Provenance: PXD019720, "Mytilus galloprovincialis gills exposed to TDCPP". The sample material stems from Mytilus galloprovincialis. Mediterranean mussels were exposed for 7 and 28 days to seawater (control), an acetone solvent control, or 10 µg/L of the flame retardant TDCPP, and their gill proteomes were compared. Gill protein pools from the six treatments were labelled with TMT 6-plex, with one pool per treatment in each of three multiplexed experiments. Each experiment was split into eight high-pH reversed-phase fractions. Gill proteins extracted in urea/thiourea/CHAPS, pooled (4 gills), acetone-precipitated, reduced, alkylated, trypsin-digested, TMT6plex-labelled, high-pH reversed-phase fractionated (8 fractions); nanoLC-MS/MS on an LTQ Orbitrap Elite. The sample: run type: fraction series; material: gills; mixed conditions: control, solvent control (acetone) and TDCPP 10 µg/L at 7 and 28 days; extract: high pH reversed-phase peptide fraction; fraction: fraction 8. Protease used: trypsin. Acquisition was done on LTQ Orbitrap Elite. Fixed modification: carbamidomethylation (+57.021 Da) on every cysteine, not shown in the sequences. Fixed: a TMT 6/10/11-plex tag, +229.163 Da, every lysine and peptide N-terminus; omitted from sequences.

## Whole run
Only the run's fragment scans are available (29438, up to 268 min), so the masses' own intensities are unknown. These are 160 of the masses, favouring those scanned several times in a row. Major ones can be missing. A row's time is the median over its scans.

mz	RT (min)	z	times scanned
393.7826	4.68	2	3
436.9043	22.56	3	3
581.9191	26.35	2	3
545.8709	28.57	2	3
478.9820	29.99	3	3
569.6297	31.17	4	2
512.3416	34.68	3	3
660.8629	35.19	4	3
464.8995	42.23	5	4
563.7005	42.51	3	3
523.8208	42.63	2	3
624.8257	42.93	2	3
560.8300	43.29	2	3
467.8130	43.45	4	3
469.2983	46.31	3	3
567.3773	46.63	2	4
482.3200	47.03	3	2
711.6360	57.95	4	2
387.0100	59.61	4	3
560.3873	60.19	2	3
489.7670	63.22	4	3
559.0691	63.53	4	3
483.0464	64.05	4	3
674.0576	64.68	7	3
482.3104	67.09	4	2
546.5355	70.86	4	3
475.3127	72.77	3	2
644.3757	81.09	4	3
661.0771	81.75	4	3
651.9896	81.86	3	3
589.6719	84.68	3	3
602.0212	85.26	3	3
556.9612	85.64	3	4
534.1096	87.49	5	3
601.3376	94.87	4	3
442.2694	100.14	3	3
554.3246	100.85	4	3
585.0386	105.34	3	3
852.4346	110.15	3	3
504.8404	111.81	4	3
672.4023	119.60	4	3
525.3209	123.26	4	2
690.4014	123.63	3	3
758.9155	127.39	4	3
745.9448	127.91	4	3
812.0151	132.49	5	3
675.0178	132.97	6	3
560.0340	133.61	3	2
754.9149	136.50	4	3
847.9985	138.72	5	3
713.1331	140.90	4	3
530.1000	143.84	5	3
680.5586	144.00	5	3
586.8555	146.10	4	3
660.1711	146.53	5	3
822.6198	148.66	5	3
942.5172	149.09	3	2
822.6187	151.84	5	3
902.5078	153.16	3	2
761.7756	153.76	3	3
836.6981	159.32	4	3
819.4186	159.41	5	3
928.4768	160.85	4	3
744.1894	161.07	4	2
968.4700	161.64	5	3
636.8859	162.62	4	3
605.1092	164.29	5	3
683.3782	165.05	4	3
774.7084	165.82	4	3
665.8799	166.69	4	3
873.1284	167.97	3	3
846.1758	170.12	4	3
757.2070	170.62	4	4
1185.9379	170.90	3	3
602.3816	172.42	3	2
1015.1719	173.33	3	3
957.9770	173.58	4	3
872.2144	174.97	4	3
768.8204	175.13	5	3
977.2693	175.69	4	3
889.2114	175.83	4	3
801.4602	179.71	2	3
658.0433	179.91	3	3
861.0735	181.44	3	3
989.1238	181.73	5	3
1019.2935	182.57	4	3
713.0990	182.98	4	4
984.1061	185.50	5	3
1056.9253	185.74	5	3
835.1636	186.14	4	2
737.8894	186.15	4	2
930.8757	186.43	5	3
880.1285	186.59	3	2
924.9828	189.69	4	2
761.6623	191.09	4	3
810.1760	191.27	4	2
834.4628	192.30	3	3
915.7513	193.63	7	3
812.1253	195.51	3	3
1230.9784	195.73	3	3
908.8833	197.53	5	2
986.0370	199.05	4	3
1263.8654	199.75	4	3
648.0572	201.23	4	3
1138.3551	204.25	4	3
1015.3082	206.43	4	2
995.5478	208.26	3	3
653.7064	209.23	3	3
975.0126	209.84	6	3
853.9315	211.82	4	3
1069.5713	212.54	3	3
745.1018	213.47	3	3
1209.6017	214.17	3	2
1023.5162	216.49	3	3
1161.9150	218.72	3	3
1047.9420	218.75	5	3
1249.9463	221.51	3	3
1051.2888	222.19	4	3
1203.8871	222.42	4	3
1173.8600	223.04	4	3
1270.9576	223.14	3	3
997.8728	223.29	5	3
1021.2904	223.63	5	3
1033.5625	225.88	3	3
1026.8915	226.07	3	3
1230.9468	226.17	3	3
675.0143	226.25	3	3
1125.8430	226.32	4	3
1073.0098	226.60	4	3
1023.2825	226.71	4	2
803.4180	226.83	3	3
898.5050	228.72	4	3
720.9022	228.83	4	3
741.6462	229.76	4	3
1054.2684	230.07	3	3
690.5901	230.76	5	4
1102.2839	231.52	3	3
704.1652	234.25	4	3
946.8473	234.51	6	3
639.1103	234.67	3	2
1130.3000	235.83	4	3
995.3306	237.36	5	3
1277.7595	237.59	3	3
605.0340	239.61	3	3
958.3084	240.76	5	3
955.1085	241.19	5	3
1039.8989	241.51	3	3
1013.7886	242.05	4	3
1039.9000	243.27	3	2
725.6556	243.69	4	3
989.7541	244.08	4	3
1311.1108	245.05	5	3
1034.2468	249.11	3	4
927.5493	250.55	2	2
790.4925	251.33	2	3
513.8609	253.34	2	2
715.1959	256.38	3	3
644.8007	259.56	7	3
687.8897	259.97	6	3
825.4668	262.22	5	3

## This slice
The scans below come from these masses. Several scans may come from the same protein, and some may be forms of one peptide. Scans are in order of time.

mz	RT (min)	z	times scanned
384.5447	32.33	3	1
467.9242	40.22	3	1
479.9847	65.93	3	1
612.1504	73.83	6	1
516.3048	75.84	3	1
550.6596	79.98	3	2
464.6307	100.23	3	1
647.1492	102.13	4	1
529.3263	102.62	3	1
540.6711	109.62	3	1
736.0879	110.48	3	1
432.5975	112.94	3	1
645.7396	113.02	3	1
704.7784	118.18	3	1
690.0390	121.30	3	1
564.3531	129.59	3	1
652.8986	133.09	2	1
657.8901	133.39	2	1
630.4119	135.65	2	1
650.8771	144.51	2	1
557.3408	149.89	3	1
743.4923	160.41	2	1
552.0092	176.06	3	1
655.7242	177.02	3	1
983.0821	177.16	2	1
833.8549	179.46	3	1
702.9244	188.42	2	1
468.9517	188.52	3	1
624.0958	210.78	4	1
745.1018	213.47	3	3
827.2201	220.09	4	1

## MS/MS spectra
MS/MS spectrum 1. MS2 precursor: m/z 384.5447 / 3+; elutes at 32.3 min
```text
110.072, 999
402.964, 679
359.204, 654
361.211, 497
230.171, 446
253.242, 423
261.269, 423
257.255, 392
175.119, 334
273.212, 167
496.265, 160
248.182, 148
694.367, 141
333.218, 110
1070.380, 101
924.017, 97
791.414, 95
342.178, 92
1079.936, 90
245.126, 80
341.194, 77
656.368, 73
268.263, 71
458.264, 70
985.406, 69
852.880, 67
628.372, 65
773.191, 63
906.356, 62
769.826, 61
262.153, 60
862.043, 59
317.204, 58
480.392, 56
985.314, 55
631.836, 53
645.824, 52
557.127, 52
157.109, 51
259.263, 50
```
Annotation: y1 +R (175.119) | y2 +S (262.153) | y3 +P (359.204) | y4 +H (496.265) | y6 +PT (694.367) | y7 +P (791.414) | b1 +M (361.211) | b2 +P (458.264) | b4 +PT (656.368) | y1-H2O (157.109) | y2-NH3 (245.126) | y3-H2O (341.194) | y3-NH3 (342.178) | a1 (333.218) | a4 (628.372) | immonium H (110.072) | whole tag (230.171)
Putative peptide: MPPTHPSR - confident, 99%
From: 14-3-3 protein epsilon (MGAL_10B073787, A0A8B6CCD5)

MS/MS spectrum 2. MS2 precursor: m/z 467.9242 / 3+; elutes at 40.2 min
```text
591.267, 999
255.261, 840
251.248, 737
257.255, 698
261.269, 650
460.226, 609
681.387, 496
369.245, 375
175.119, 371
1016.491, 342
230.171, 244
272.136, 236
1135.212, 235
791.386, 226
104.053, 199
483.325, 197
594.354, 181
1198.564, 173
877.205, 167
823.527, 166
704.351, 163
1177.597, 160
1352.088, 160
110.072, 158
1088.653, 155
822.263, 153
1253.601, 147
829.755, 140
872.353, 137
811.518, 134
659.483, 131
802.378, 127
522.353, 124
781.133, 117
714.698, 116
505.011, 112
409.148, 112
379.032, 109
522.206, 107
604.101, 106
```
Annotation: y1 +R (175.119) | y4 +GNN (460.226) | y5 +M (591.267) | y6 +L (704.351) | y7 +S (791.386) | y9 +PQ (1016.491) | b2 +RP (483.325) | y2-NH3 (272.136) | b3-NH3 (594.354) | b4-NH3 (681.387) | immonium M (104.053) | whole tag (230.171)
Putative peptide: RPQSLMGNNR - confident, 99%
From: Nucleolin (MGAL_10B010794, A0A8B6CDF0)

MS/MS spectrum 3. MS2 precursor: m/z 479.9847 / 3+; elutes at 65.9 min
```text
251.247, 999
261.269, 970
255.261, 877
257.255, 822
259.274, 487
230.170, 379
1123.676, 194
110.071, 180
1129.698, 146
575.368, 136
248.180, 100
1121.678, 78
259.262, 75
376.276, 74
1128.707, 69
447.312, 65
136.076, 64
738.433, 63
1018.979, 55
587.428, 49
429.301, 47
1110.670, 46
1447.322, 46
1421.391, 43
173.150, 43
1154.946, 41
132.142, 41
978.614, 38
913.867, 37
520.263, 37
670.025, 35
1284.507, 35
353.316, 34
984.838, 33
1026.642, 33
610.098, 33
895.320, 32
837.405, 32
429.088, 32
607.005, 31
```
Annotation: none
Putative peptide: not identified

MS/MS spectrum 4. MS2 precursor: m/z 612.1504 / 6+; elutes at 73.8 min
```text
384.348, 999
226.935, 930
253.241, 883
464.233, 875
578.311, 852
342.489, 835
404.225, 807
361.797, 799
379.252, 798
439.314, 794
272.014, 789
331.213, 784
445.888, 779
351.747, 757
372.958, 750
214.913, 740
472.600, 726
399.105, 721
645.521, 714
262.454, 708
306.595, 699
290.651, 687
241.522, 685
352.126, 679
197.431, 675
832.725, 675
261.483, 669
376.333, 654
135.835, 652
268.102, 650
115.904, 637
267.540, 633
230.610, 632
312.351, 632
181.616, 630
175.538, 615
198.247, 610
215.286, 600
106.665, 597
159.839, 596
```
Annotation: none
Putative peptide: no reliable match

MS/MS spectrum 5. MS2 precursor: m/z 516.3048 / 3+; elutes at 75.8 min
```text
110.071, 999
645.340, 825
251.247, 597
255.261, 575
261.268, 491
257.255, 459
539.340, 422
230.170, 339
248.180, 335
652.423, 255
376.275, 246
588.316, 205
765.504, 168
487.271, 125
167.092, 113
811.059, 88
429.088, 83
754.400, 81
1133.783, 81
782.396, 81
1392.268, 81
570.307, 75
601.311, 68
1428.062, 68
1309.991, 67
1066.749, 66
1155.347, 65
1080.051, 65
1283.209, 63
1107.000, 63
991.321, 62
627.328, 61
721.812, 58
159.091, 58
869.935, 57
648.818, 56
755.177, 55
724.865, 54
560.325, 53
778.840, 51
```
Annotation: none
Putative peptide: unknown

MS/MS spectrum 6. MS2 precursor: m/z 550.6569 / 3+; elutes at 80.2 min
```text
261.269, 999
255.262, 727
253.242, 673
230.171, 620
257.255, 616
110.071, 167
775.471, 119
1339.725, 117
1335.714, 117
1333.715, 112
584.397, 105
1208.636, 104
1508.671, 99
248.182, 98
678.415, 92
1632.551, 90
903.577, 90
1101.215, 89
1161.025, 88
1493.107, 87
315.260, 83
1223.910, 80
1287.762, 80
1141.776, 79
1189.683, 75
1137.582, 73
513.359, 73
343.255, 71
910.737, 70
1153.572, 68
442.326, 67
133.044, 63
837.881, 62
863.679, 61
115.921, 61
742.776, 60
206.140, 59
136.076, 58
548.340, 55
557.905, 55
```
Annotation: y7 (1137.582) | y8 +A (1208.636) | b1 +I (343.255) | b2 +V (442.326) | b3 +A (513.359) | b4 +A (584.397) | y3-NH3 (678.415) | y4-NH3 (775.471) | a1 (315.260) | immonium C(cam) (133.044) | immonium Y (136.076) | whole tag (230.171)
Putative peptide: IVAACNPYRK - probable, 90%
From: Uncharacterized protein (MGAL_10B079331, A0A8B6HP62)

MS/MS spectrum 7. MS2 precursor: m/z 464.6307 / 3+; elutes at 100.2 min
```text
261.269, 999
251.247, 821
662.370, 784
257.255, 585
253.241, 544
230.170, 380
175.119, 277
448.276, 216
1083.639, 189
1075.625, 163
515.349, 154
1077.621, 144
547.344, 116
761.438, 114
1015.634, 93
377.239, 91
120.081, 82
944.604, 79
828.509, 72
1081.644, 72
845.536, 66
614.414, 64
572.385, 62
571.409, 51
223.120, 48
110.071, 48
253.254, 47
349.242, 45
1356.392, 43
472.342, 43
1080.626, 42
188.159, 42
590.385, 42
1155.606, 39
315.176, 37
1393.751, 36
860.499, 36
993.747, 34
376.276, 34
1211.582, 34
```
Annotation: y1 +R (175.119) | y5 (845.536) | y6 +V (944.604) | y7 +A (1015.634) | b1 +F (377.239) | b2 +A (448.276) | b3 +V (547.344) | b4 +D (662.370) | b5 +V (761.438) | b6 +V (860.499) | y2-NH3 (515.349) | y3-NH3 (614.414) | y5-NH3 (828.509) | a1 (349.242) | immonium F (120.081) | whole tag (230.170)
Putative peptide: FAVDVVKR - confident, 99%
From: VWFA domain-containing protein (MGAL_10B003084, A0A8B6ELM7)

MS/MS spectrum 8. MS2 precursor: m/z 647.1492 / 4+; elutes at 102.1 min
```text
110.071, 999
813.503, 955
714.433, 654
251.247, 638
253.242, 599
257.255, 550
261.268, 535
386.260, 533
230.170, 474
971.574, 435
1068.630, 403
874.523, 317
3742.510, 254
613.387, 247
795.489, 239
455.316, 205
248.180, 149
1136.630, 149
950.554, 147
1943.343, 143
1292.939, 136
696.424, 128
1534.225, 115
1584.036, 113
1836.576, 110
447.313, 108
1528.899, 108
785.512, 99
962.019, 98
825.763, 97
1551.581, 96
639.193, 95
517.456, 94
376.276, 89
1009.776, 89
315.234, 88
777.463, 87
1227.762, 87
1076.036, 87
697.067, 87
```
Annotation: y1 +K (376.276) | y2 +A (447.313) | y5 +QTT (777.463) | y6 +P (874.523) | y7 +P (971.574) | y8 +P (1068.630) | b4 (613.387) | b5 +T (714.433) | b6 +V (813.503) | b7 +H (950.554) | b5-H2O (696.424) | b6-H2O (795.489) | a6 (785.512) | PK internal (455.316) | immonium H (110.071) | whole tag (230.170)
Putative peptide: IQAATVHIPKPPPQTTAK - confident, 99%
From: Sperm flagellar protein 2 (MGAL_10B022787, A0A8B6BJV7)

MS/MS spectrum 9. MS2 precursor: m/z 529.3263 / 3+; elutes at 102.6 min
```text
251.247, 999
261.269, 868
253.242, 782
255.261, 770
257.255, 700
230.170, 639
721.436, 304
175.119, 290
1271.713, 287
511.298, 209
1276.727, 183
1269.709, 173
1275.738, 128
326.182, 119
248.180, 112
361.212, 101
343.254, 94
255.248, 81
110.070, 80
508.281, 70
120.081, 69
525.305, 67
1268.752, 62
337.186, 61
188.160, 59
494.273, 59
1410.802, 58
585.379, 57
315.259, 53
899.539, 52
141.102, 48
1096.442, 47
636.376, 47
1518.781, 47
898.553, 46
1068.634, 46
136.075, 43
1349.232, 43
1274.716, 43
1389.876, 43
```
Annotation: y1 +R (175.119) | y5 (511.298) | y7 +PI (721.436) | b1 +M (361.212) | b2 +F (508.281) | y3-NH3 (326.182) | y5-NH3 (494.273) | immonium F (120.081) | whole tag (230.170)
Putative peptide: MFKPIPAPAR - confident, 99%
From: Eukaryotic translation initiation factor 3 subunit H (MGAL_10B032148, A0A8B6CXE3)

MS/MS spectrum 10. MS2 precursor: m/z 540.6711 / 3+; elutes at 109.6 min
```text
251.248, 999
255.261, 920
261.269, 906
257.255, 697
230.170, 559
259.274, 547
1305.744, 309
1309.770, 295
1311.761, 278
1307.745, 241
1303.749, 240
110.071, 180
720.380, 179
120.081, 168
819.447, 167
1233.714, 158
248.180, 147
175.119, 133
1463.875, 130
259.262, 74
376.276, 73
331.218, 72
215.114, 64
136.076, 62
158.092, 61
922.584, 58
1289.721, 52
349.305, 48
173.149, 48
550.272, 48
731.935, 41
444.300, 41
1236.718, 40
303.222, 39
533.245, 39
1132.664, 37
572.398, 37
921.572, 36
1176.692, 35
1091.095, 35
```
Annotation: y1 +R (175.119) | y5 (550.272) | y7 +GI (720.380) | y8 +V (819.447) | b1 +T (331.218) | b2 +L (444.300) | y1-NH3 (158.092) | y2-NH3 (215.114) | y5-NH3 (533.245) | a1 (303.222) | immonium F (120.081) | whole tag (230.170)
Putative peptide: TLKVGINGFGR - probable, 90%
From: Glyceraldehyde-3-phosphate dehydrogenase (MGAL_10B004219, A0A8B6DZ81)

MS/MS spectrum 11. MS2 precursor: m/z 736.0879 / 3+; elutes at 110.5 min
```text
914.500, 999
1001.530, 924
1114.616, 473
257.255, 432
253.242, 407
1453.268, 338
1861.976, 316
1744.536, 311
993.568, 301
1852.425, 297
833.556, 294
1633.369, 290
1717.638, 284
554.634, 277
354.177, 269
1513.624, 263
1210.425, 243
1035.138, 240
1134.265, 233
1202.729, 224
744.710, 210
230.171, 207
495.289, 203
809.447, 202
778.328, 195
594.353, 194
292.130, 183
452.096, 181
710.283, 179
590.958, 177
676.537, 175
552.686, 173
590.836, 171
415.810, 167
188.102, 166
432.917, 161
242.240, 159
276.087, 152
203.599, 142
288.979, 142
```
Annotation: y9 (914.500) | y10 +S (1001.530) | y11 +I (1114.616) | b2 +HQ (495.289) | b3 +V (594.353) | b5 +NT (809.447) | b7 +LA (993.568) | PAGQ internal (354.177) | whole tag (230.171)
Putative peptide: HQVNTLAVISPAGQVSSIR - probable, 90%
From: Galectin (A0A0C5Q4G0)

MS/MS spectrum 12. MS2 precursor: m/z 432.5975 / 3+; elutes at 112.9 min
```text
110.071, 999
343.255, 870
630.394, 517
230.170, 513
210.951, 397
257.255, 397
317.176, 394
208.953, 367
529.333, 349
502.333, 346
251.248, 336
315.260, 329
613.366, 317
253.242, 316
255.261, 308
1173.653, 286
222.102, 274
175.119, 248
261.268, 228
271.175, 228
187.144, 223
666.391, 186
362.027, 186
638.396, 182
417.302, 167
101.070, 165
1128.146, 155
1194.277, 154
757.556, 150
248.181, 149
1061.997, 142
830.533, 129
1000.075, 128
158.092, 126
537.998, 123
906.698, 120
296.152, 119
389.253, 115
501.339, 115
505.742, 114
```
Annotation: y1 +R (175.119) | y3 +TL (389.253) | y4 +L (502.333) | y5 +Q (630.394) | b1 +L (343.255) | b2 +W (529.333) | b3 +H (666.391) | y1-NH3 (158.092) | y2-NH3 (271.175) | y5-NH3 (613.366) | a1 (315.260) | a2 (501.339) | a3 (638.396) | immonium Q (101.070) | immonium H (110.071) | whole tag (230.170)
Putative peptide: LWHQLTLR - confident, 99%
From: 26S proteasome non-ATPase regulatory subunit 13 (MGAL_10B048711, A0A8B6FUG8)

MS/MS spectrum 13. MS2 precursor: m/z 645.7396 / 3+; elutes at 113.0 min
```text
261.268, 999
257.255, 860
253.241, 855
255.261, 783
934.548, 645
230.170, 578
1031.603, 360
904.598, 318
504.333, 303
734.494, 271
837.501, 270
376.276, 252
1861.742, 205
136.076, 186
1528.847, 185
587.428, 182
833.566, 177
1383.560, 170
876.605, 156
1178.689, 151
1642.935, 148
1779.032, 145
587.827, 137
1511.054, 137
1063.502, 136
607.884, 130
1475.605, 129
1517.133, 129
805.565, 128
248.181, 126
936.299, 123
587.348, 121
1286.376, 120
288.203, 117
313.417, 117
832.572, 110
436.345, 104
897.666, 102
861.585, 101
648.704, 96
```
Annotation: y1 +K (376.276) | y2 +Q (504.333) | y5 +GYI (837.501) | y6 +P (934.548) | y7 +P (1031.603) | b1 +K (587.428) | b2 +F (734.494) | b3 +V (833.566) | b4 +A (904.598) | a3 (805.565) | a4 (876.605) | immonium Y (136.076) | whole tag (230.170)
Putative peptide: KFVAPPGYIQK - confident, 99%
From: Vacuolar protein sorting-associated protein 13A/C (MGAL_10B070249, A0A8B6GML2)

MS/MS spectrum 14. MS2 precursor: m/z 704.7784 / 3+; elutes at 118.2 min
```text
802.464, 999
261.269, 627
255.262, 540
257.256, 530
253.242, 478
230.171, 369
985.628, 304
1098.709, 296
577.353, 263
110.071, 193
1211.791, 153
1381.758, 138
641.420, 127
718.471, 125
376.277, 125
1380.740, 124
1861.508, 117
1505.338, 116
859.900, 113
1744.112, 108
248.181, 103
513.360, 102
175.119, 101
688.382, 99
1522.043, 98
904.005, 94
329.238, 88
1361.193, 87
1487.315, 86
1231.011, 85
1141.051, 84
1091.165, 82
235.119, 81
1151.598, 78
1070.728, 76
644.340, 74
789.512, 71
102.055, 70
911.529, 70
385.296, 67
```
Annotation: y1 +K (376.277) | y3 +NS (577.353) | y5 +PQ (802.464) | b2 +MK (718.471) | b3 +A (789.512) | b5 +PV (985.628) | b6 +I (1098.709) | b7 +I (1211.791) | y4-NH3 (688.382) | whole tag (230.171)
Putative peptide: MKAPVIIVPQNSK - confident, 99%
From: Vacuolar protein sorting-associated protein 13A/C (MGAL_10B070249, A0A8B6GML2)

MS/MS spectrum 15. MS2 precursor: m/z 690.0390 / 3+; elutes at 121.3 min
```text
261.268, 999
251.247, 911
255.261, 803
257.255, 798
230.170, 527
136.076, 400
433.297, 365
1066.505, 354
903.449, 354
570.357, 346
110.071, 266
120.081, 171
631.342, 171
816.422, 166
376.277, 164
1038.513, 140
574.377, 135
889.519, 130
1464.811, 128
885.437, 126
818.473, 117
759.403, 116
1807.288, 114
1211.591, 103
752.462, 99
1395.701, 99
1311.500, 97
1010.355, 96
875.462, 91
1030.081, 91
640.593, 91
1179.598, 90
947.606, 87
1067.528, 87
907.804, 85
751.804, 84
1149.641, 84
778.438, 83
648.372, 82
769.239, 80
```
Annotation: y1 +K (376.277) | y2 +G (433.297) | y3 +H (570.357) | y5 +TF (818.473) | y6 +A (889.519) | b3 +WSQ (631.342) | b4 +Q (759.403) | b5 +G (816.422) | b6 +S (903.449) | b8 +YL (1179.598) | b6-H2O (885.437) | a6 (875.462) | immonium H (110.071) | immonium F (120.081) | immonium Y (136.076) | whole tag (230.170)
Putative peptide: WSQQGSYLATFHGK - confident, 99%
From: Eukaryotic translation initiation factor 3 subunit B (MGAL_10B008945, A0A8B6GEQ8)

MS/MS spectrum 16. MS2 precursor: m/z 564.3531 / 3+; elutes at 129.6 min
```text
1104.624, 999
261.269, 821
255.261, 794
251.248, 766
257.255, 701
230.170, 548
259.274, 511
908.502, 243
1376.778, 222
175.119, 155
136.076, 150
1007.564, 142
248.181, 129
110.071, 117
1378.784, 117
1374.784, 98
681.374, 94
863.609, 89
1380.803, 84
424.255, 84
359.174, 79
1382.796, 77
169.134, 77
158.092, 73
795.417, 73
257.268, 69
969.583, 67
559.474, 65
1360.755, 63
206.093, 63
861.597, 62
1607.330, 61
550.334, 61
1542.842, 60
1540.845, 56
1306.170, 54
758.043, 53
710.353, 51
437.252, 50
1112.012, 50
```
Annotation: y1 +R (175.119) | y3 +VY (437.252) | y4 +L (550.334) | y5 +M (681.374) | y6 +N (795.417) | y7 +L (908.502) | y8 +V (1007.564) | y9 +P (1104.624) | y1-NH3 (158.092) | LNM internal (359.174) | PVLN internal (424.255) | immonium Y (136.076) | whole tag (230.170)
Putative peptide: KPVLNMLVYR - confident, 99%
From: PDZ domain-containing protein (MGAL_10B071208, A0A8B6CR17)

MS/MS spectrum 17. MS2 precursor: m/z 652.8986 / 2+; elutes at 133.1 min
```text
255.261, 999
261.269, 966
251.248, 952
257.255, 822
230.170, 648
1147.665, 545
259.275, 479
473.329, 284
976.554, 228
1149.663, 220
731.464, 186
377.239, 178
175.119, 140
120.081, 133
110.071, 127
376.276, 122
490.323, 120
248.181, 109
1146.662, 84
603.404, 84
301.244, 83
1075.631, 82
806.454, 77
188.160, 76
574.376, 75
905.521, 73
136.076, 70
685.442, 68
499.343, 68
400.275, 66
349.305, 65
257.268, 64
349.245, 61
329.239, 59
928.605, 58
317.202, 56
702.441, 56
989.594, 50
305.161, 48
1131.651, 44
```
Annotation: y1 +R (175.119) | y8 (806.454) | y9 +V (905.521) | y10 +A (976.554) | b1 +V (329.239) | b2 +A (400.275) | b3 +V (499.343) | b5 +VS (685.442) | y2-NH3 (305.161) | a1 (301.244) | immonium F (120.081) | whole tag (230.170)
Putative peptide: VAVVSVAGAFR - probable, 90%
From: Atlastin (MGAL_10B030732, A0A8B6CTY3)

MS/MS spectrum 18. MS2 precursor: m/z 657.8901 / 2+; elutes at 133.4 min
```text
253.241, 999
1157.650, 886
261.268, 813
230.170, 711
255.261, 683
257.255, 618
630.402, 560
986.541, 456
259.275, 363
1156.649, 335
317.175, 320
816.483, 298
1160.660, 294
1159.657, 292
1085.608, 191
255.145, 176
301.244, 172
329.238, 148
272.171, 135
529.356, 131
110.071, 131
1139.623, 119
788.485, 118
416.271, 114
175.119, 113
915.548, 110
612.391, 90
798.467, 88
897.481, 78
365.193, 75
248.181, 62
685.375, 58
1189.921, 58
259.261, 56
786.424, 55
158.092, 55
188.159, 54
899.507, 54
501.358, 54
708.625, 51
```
Annotation: y1 +R (175.119) | y2 +P (272.171) | y5 +WVQ (685.375) | y6 +T (786.424) | y7 +L (899.507) | y8 +S (986.541) | b1 +V (329.238) | b2 +S (416.271) | b3 +L (529.356) | b4 +T (630.402) | b5 +W (816.483) | b6 +V (915.548) | y1-NH3 (158.092) | y2-NH3 (255.145) | b4-H2O (612.391) | b5-H2O (798.467) | a1 (301.244) | a3 (501.358) | a5 (788.485) | whole tag (230.170)
Putative peptide: VSLTWVQPR - confident, 99%
From: 26S proteasome non-ATPase regulatory subunit 13 (MGAL_10B048711, A0A8B6FUG8)

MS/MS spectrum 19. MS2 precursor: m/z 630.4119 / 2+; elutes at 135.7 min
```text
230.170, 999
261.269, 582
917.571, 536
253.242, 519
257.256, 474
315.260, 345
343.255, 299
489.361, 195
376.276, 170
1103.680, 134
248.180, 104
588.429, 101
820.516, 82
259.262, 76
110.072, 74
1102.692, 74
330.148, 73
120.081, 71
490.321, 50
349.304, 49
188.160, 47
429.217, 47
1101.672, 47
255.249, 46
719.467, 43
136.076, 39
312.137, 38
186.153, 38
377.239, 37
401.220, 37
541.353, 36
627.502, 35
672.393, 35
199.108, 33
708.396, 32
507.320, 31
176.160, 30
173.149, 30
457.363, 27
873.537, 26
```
Annotation: y1 +K (376.276) | y2 +I (489.361) | y3 +V (588.429) | y4 +M (719.467) | y5 +T (820.516) | y6 +P (917.571) | b1 +I (343.255) | b3 +PT (541.353) | b4 +M (672.393) | a1 (315.260) | PTM-H2O internal (312.137) | PTM internal (330.148) | PTMV internal (429.217) | whole tag (230.170)
Putative peptide: IPTMVIK - probable, 95%
From: Vacuolar protein sorting-associated protein 13A/C (MGAL_10B070249, A0A8B6GML2)

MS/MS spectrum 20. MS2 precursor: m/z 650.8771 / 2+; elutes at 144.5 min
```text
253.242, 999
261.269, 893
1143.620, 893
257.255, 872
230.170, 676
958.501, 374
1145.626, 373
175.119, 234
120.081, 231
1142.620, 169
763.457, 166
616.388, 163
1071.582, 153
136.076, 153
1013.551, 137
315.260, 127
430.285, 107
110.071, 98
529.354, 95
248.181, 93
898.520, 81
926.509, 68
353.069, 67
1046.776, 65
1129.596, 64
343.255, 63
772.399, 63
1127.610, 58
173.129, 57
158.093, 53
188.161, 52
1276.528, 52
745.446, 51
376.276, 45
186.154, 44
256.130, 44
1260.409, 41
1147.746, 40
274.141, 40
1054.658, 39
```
Annotation: y1 +R (175.119) | y6 (772.399) | y8 +SV (958.501) | b1 +I (343.255) | b2 +S (430.285) | b3 +V (529.354) | b4 +S (616.388) | b5 +F (763.457) | b6 +Y (926.509) | b7 +S (1013.551) | y1-NH3 (158.093) | b5-H2O (745.446) | a1 (315.260) | a6 (898.520) | SVS-H2O internal (256.130) | SVS internal (274.141) | immonium F (120.081) | immonium Y (136.076) | whole tag (230.170)
Putative peptide: ISVSFYSIR - confident, 99%
From: Eukaryotic translation initiation factor 3 subunit B (MGAL_10B008945, A0A8B6GEQ8)

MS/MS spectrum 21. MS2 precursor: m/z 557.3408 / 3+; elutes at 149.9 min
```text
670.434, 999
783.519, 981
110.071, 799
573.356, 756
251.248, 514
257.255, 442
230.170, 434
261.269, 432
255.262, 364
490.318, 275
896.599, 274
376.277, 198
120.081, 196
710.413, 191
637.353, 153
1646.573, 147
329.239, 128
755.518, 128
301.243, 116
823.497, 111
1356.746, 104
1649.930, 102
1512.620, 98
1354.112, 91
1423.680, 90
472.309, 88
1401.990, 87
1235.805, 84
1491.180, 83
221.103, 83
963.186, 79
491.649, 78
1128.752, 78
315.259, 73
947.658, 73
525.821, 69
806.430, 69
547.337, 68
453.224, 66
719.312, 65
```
Annotation: y1 +K (376.277) | y2 +N (490.318) | y3 +M(+15.99) (637.353) | b1 +V (329.239) | b4 +IDL (670.434) | b5 +L (783.519) | b6 +L (896.599) | y2-H2O (472.309) | y3-CH4SO (573.356) | y4-CH4SO (710.413) | y5-CH4SO (823.497) | a1 (301.243) | a5 (755.518) | immonium H (110.071) | whole tag (230.170)
Putative peptide: VIDLLLHM(+15.99)NK - confident, 99%
From: Glyceraldehyde-3-phosphate dehydrogenase (MGAL_10B004219, A0A8B6DZ81)

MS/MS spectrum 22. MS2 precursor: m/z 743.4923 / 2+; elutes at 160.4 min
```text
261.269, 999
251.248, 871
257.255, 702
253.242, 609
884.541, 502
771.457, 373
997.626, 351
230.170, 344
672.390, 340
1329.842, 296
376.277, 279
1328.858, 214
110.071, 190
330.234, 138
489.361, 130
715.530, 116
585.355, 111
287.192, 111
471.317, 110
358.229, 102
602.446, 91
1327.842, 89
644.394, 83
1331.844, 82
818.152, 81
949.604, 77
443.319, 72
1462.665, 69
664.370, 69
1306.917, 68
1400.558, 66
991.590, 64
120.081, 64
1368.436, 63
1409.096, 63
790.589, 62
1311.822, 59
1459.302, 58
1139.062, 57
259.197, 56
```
Annotation: y1 +K (376.277) | y2 +L (489.361) | y3 +L (602.446) | y4 +L (715.530) | b1 +G (287.192) | b2 +A (358.229) | b3 +L (471.317) | b4 +N (585.355) | b5 +S (672.390) | b6 +V (771.457) | b7 +L (884.541) | b8 +L (997.626) | a1 (259.197) | a2 (330.234) | a3 (443.319) | a5 (644.394) | whole tag (230.170)
Putative peptide: GALNSVLLLK - confident, 99%
From: Serine racemase (MGAL_10B027762, A0A8B6DLN8)

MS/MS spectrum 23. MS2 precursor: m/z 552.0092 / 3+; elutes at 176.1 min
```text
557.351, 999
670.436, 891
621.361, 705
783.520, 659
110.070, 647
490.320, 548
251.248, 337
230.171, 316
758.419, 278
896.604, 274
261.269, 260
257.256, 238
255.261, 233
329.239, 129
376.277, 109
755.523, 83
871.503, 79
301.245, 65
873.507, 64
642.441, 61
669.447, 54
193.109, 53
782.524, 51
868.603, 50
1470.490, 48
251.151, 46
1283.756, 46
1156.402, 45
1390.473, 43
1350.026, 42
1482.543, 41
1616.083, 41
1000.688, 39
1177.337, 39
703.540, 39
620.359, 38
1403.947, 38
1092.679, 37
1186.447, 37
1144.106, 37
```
Against scan 21, this peptide measures about 15.99 Da lighter. Shared peaks include that scan's b1, b4, b5, b6, y1 and y2. Moved by the same mass: scan 21's y3 to 621.361.
Annotation: y1 +K (376.277) | y2 +N (490.320) | y3 +M (621.361) | y4 +H (758.419) | y5 +L (871.503) | b1 +V (329.239) | b3 +ID (557.351) | b4 +L (670.436) | b5 +L (783.520) | b6 +L (896.604) | a1 (301.245) | a4 (642.441) | a5 (755.523) | a6 (868.603) | LH internal (251.151) | immonium H (110.070) | whole tag (230.171)
Putative peptide: VIDLLLHMNK - confident, 99%
From: Glyceraldehyde-3-phosphate dehydrogenase (MGAL_10B004219, A0A8B6DZ81)

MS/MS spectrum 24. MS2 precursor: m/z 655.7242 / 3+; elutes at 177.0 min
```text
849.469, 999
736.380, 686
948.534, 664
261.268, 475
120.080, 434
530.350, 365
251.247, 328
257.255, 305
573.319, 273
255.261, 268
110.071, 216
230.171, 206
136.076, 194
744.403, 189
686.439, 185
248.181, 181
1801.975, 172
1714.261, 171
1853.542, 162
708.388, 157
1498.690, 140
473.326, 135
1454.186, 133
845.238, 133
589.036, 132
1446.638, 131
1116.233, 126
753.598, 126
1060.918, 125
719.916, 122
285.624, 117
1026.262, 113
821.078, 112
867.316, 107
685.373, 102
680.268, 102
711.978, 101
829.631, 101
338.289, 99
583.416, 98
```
Annotation: y2 +PK (473.326) | y3 +G (530.350) | y5 +GV (686.439) | b3 +QTN (573.319) | b4 +Y (736.380) | b5 +L (849.469) | b6 +V (948.534) | a4 (708.388) | immonium F (120.080) | immonium Y (136.076) | whole tag (230.171)
Putative peptide: QTNYLVFAIGVGPK - confident, 99%
From: VWFA domain-containing protein (MGAL_10B003084, A0A8B6ELM7)

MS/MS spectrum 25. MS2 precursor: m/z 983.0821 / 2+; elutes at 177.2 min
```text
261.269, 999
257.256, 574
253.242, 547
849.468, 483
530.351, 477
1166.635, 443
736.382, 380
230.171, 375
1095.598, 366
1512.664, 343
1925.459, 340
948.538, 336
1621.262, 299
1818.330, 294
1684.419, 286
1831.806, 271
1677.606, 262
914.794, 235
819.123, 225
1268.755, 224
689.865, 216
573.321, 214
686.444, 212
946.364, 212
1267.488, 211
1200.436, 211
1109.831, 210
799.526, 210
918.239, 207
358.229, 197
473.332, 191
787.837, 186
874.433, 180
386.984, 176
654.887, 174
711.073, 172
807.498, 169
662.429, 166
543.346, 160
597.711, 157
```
The same neutral mass as scan 24, at another charge and at about the same time. The peaks in common include scan 24's b3, b4, b5, b6, y2, y3 and y5.
Annotation: y2 +PK (473.332) | y3 +G (530.351) | y5 +GV (686.444) | y6 +I (799.526) | b1 +Q (358.229) | b3 +TN (573.321) | b4 +Y (736.382) | b5 +L (849.468) | b6 +V (948.538) | b7 +F (1095.598) | b8 +A (1166.635) | whole tag (230.171)
Putative peptide: QTNYLVFAIGVGPK - confident, 99%
From: VWFA domain-containing protein (MGAL_10B003084, A0A8B6ELM7)

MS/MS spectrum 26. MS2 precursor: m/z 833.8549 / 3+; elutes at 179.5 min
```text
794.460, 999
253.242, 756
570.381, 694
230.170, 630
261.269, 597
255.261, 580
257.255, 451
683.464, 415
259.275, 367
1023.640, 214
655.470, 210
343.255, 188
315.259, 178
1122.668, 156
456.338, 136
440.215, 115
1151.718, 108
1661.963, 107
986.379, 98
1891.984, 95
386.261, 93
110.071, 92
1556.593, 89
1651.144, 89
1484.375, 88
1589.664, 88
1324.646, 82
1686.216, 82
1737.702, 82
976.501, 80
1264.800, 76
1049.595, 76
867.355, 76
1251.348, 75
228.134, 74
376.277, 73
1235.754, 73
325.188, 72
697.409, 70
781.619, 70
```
Annotation: y1 +K (376.277) | y4 +GYT (697.409) | y5 +P (794.460) | y6 +K (1151.718) | y7 +I (1264.800) | b1 +I (343.255) | b2 +L (456.338) | b3 +N (570.381) | b4 +I (683.464) | b8 (1122.668) | b9 +I (1235.754) | a1 (315.259) | a4 (655.470) | NIP internal (325.188) | PIND internal (440.215) | whole tag (230.170)
Putative peptide: ILNIPINDIIKPGYTK - confident, 99%
From: DnaJ homolog subfamily B member 13 (MGAL_10B056970, A0A8B6DBX9)

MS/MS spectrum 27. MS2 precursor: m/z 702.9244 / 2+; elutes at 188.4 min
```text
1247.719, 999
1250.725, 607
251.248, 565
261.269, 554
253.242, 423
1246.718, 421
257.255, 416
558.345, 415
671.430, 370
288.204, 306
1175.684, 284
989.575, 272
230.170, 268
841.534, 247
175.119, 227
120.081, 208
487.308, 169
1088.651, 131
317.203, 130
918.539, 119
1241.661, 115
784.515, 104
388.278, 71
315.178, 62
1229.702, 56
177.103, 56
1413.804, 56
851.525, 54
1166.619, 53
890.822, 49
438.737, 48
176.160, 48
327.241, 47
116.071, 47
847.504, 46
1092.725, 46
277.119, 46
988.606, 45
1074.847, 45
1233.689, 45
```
Annotation: y1 +R (175.119) | y2 +L (288.204) | y7 (847.504) | y8 +A (918.539) | y9 +A (989.575) | y10 +V (1088.651) | b1 +S (317.203) | b3 +VA (487.308) | b4 +A (558.345) | b5 +L (671.430) | b6 +L (784.515) | b7 +G (841.534) | b8 +F (988.606) | a2 (388.278) | immonium F (120.081) | whole tag (230.170)
Putative peptide: SVAALLGFELR - confident, 99%
From: Nucleolin (MGAL_10B010794, A0A8B6CDF0)

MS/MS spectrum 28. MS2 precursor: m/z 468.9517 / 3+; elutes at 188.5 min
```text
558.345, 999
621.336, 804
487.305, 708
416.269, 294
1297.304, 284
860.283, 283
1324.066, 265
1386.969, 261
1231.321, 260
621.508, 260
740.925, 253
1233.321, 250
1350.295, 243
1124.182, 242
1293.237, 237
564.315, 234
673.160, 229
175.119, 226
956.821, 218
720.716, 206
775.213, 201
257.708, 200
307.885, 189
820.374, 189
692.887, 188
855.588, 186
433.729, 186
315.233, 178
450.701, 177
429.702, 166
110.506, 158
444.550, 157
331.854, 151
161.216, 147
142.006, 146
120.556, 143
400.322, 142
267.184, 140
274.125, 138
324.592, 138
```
Same neutral mass as scan 27, at another charge and at about the same time. The peaks in common include scan 27's b3, b4 and y1.
Annotation: y1 +R (175.119) | y4 +FEL (564.315) | y5 +G (621.336) | b2 +SV (416.269) | b3 +A (487.305) | b4 +A (558.345)
Putative peptide: SVAALLGFELR - confident, 99%
From: Nucleolin (MGAL_10B010794, A0A8B6CDF0)

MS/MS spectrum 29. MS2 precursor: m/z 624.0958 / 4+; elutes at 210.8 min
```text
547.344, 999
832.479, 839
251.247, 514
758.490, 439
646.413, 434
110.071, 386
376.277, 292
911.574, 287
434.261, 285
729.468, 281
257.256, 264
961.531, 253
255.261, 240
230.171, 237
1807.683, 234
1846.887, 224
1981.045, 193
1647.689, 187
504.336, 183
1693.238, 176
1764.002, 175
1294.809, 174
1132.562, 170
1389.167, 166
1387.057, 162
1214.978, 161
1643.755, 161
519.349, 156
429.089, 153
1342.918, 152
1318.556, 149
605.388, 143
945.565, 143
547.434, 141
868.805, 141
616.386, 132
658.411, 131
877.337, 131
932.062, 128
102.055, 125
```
Annotation: y1 +K (376.277) | y2 +Q (504.336) | y3 +T (605.388) | b2 +FG (434.261) | b3 +I (547.344) | b4 +V (646.413) | b6 +EG (832.479) | b7 +L (945.565) | y4-H2O (658.411) | y7-H2O (961.531) | a3 (519.349) | immonium E (102.055) | immonium H (110.071) | whole tag (230.171)
Putative peptide: FGIVEGLMTTVHAMTATQK - probable, 90%
From: Glyceraldehyde-3-phosphate dehydrogenase (MGAL_10B004219, A0A8B6DZ81)

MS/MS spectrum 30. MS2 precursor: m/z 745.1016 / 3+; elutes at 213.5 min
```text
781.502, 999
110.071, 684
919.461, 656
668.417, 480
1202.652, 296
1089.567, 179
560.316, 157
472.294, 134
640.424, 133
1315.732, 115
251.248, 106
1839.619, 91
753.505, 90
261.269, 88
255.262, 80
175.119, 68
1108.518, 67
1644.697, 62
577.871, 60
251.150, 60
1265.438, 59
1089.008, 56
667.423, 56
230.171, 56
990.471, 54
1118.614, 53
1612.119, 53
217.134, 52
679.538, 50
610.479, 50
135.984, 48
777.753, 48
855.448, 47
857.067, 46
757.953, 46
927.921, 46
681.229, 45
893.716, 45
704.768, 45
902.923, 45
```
Annotation: y1 +R (175.119) | y5 (560.316) | y8 +PFD (919.461) | y10 +GI (1089.567) | y11 +L (1202.652) | y12 +L (1315.732) | b2 +IE (472.294) | b4 +PV (668.417) | b5 +L (781.502) | a4 (640.424) | a5 (753.505) | LH internal (251.150) | immonium H (110.071) | whole tag (230.171)
Putative peptide: IEPVLHLLGIPFDTNVAR - confident, 99%
From: Sperm flagellar protein 2 (MGAL_10B022787, A0A8B6BJV7)

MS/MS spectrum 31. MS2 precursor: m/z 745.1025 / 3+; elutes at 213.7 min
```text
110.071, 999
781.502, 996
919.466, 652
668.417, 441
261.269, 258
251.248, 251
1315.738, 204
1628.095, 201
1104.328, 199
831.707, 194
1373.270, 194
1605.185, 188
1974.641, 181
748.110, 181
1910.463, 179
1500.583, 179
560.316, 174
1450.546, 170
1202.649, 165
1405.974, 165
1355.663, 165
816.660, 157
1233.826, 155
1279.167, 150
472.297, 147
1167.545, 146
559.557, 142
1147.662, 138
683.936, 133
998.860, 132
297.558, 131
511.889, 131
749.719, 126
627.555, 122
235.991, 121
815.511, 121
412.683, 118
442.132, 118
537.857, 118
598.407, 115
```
The same precursor as scan 30 and at about the same time. The peaks in common include scan 30's b2, b4, b5, y5, y8, y11 and y12.
Annotation: y5 (560.316) | y8 +PFD (919.466) | y11 +LGI (1202.649) | y12 +L (1315.738) | b2 +IE (472.297) | b4 +PV (668.417) | b5 +L (781.502) | immonium H (110.071)
Putative peptide: IEPVLHLLGIPFDTNVAR - probable, 90%
From: Sperm flagellar protein 2 (MGAL_10B022787, A0A8B6BJV7)

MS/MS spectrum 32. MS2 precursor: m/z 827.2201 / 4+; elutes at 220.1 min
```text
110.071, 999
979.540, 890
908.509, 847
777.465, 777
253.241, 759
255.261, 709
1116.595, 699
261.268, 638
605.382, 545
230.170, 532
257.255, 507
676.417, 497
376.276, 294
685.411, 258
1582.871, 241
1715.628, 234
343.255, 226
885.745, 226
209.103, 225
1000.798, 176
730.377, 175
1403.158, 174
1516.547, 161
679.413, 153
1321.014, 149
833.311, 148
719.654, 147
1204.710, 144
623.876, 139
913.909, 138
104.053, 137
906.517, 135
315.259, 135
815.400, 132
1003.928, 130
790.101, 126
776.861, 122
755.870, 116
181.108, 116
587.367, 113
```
Annotation: y1 +K (376.276) | y3 +TQ (605.382) | y4 +A (676.417) | y5 +T (777.465) | y6 +M (908.509) | y7 +A (979.540) | y8 +H (1116.595) | b1 +I (343.255) | b4 +IND (685.411) | b7^2 +KFG (623.876) | y3-H2O (587.367) | a1 (315.259) | HA-CO internal (181.108) | HA internal (209.103) | immonium M (104.053) | immonium H (110.071) | whole tag (230.170)
Putative peptide: IINDKFGIVEGLMTTVHAMTATQK - probable, 90%
From: Glyceraldehyde-3-phosphate dehydrogenase (MGAL_10B004219, A0A8B6DZ81)

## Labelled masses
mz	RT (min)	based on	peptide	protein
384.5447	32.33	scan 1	MPPTHPSR	14-3-3 protein epsilon (A0A8B6CCD5)
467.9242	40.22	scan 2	RPQSLMGNNR	Nucleolin (A0A8B6CDF0)
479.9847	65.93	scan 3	not assigned	-
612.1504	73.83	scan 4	not assigned	-
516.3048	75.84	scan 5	not assigned	-
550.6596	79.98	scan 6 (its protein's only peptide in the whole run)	IVAACNPYRK	Uncharacterized protein (A0A8B6HP62) (rests on one peptide)
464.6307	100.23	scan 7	FAVDVVKR	VWFA domain-containing protein (A0A8B6ELM7)
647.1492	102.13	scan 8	IQAATVHIPKPPPQTTAK	Sperm flagellar protein 2 (A0A8B6BJV7)
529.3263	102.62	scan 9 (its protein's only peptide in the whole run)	MFKPIPAPAR	Eukaryotic translation initiation factor 3 subunit H (A0A8B6CXE3) (rests on one peptide)
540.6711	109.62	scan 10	TLKVGINGFGR	Glyceraldehyde-3-phosphate dehydrogenase (A0A8B6DZ81)
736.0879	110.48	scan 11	HQVNTLAVISPAGQVSSIR	Galectin (A0A0C5Q4G0)
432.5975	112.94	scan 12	LWHQLTLR	26S proteasome non-ATPase regulatory subunit 13 (A0A8B6FUG8)
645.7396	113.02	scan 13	KFVAPPGYIQK	Vacuolar protein sorting-associated protein 13A/C (A0A8B6GML2)
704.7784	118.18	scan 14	MKAPVIIVPQNSK	Vacuolar protein sorting-associated protein 13A/C (A0A8B6GML2)
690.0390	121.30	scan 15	WSQQGSYLATFHGK	Eukaryotic translation initiation factor 3 subunit B (A0A8B6GEQ8)
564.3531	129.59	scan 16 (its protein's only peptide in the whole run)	KPVLNMLVYR	PDZ domain-containing protein (A0A8B6CR17) (rests on one peptide)
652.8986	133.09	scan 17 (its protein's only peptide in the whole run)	VAVVSVAGAFR	Atlastin (A0A8B6CTY3) (rests on one peptide)
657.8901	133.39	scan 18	VSLTWVQPR	26S proteasome non-ATPase regulatory subunit 13 (A0A8B6FUG8)
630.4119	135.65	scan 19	IPTMVIK	Vacuolar protein sorting-associated protein 13A/C (A0A8B6GML2)
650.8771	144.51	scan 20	ISVSFYSIR	Eukaryotic translation initiation factor 3 subunit B (A0A8B6GEQ8)
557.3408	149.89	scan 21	VIDLLLHM(+15.99)NK	Glyceraldehyde-3-phosphate dehydrogenase (A0A8B6DZ81)
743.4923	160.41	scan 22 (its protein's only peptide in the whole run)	GALNSVLLLK	Serine racemase (A0A8B6DLN8) (rests on one peptide)
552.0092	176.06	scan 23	VIDLLLHMNK	Glyceraldehyde-3-phosphate dehydrogenase (A0A8B6DZ81)
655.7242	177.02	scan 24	QTNYLVFAIGVGPK	VWFA domain-containing protein (A0A8B6ELM7)
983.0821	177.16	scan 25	QTNYLVFAIGVGPK	VWFA domain-containing protein (A0A8B6ELM7)
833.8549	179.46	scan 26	ILNIPINDIIKPGYTK	DnaJ homolog subfamily B member 13 (A0A8B6DBX9)
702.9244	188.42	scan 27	SVAALLGFELR	Nucleolin (A0A8B6CDF0)
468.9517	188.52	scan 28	SVAALLGFELR	Nucleolin (A0A8B6CDF0)
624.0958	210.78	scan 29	FGIVEGLMTTVHAMTATQK	Glyceraldehyde-3-phosphate dehydrogenase (A0A8B6DZ81)
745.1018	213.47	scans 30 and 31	IEPVLHLLGIPFDTNVAR	Sperm flagellar protein 2 (A0A8B6BJV7)
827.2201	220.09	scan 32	IINDKFGIVEGLMTTVHAMTATQK	Glyceraldehyde-3-phosphate dehydrogenase (A0A8B6DZ81)

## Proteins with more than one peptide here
- Scans 2, 27 and 28: 2 peptides of Nucleolin (MGAL_10B010794, A0A8B6CDF0). These scans cover residues 155-165 and 472-481 of its 837 residues.
- Scans 7, 24 and 25: 2 peptides of VWFA domain-containing protein (MGAL_10B003084, A0A8B6ELM7). These scans cover residues 362-375 and 453-460 of its 599 residues.
- Scans 8, 30 and 31: 2 peptides of Sperm flagellar protein 2 (MGAL_10B022787, A0A8B6BJV7). These scans cover residues 60-77 and 204-221 of its 1887 residues.
- Scans 10, 21, 23, 29 and 32: 4 peptides of Glyceraldehyde-3-phosphate dehydrogenase (MGAL_10B004219, A0A8B6DZ81). These scans cover residues 2-12, 161-184 and 322-331 of its 335 residues.
- Scans 12 and 18: 2 peptides of 26S proteasome non-ATPase regulatory subunit 13 (MGAL_10B048711, A0A8B6FUG8). These scans cover residues 35-42 and 333-341 of its 378 residues.
- Scans 13, 14 and 19: 3 peptides of Vacuolar protein sorting-associated protein 13A/C (MGAL_10B070249, A0A8B6GML2). These scans cover residues 922-932, 1218-1230 and 1735-1741 of its 2456 residues.
- Scans 15 and 20: 2 peptides of Eukaryotic translation initiation factor 3 subunit B (MGAL_10B008945, A0A8B6GEQ8). These scans cover residues 222-235 and 472-480 of its 694 residues.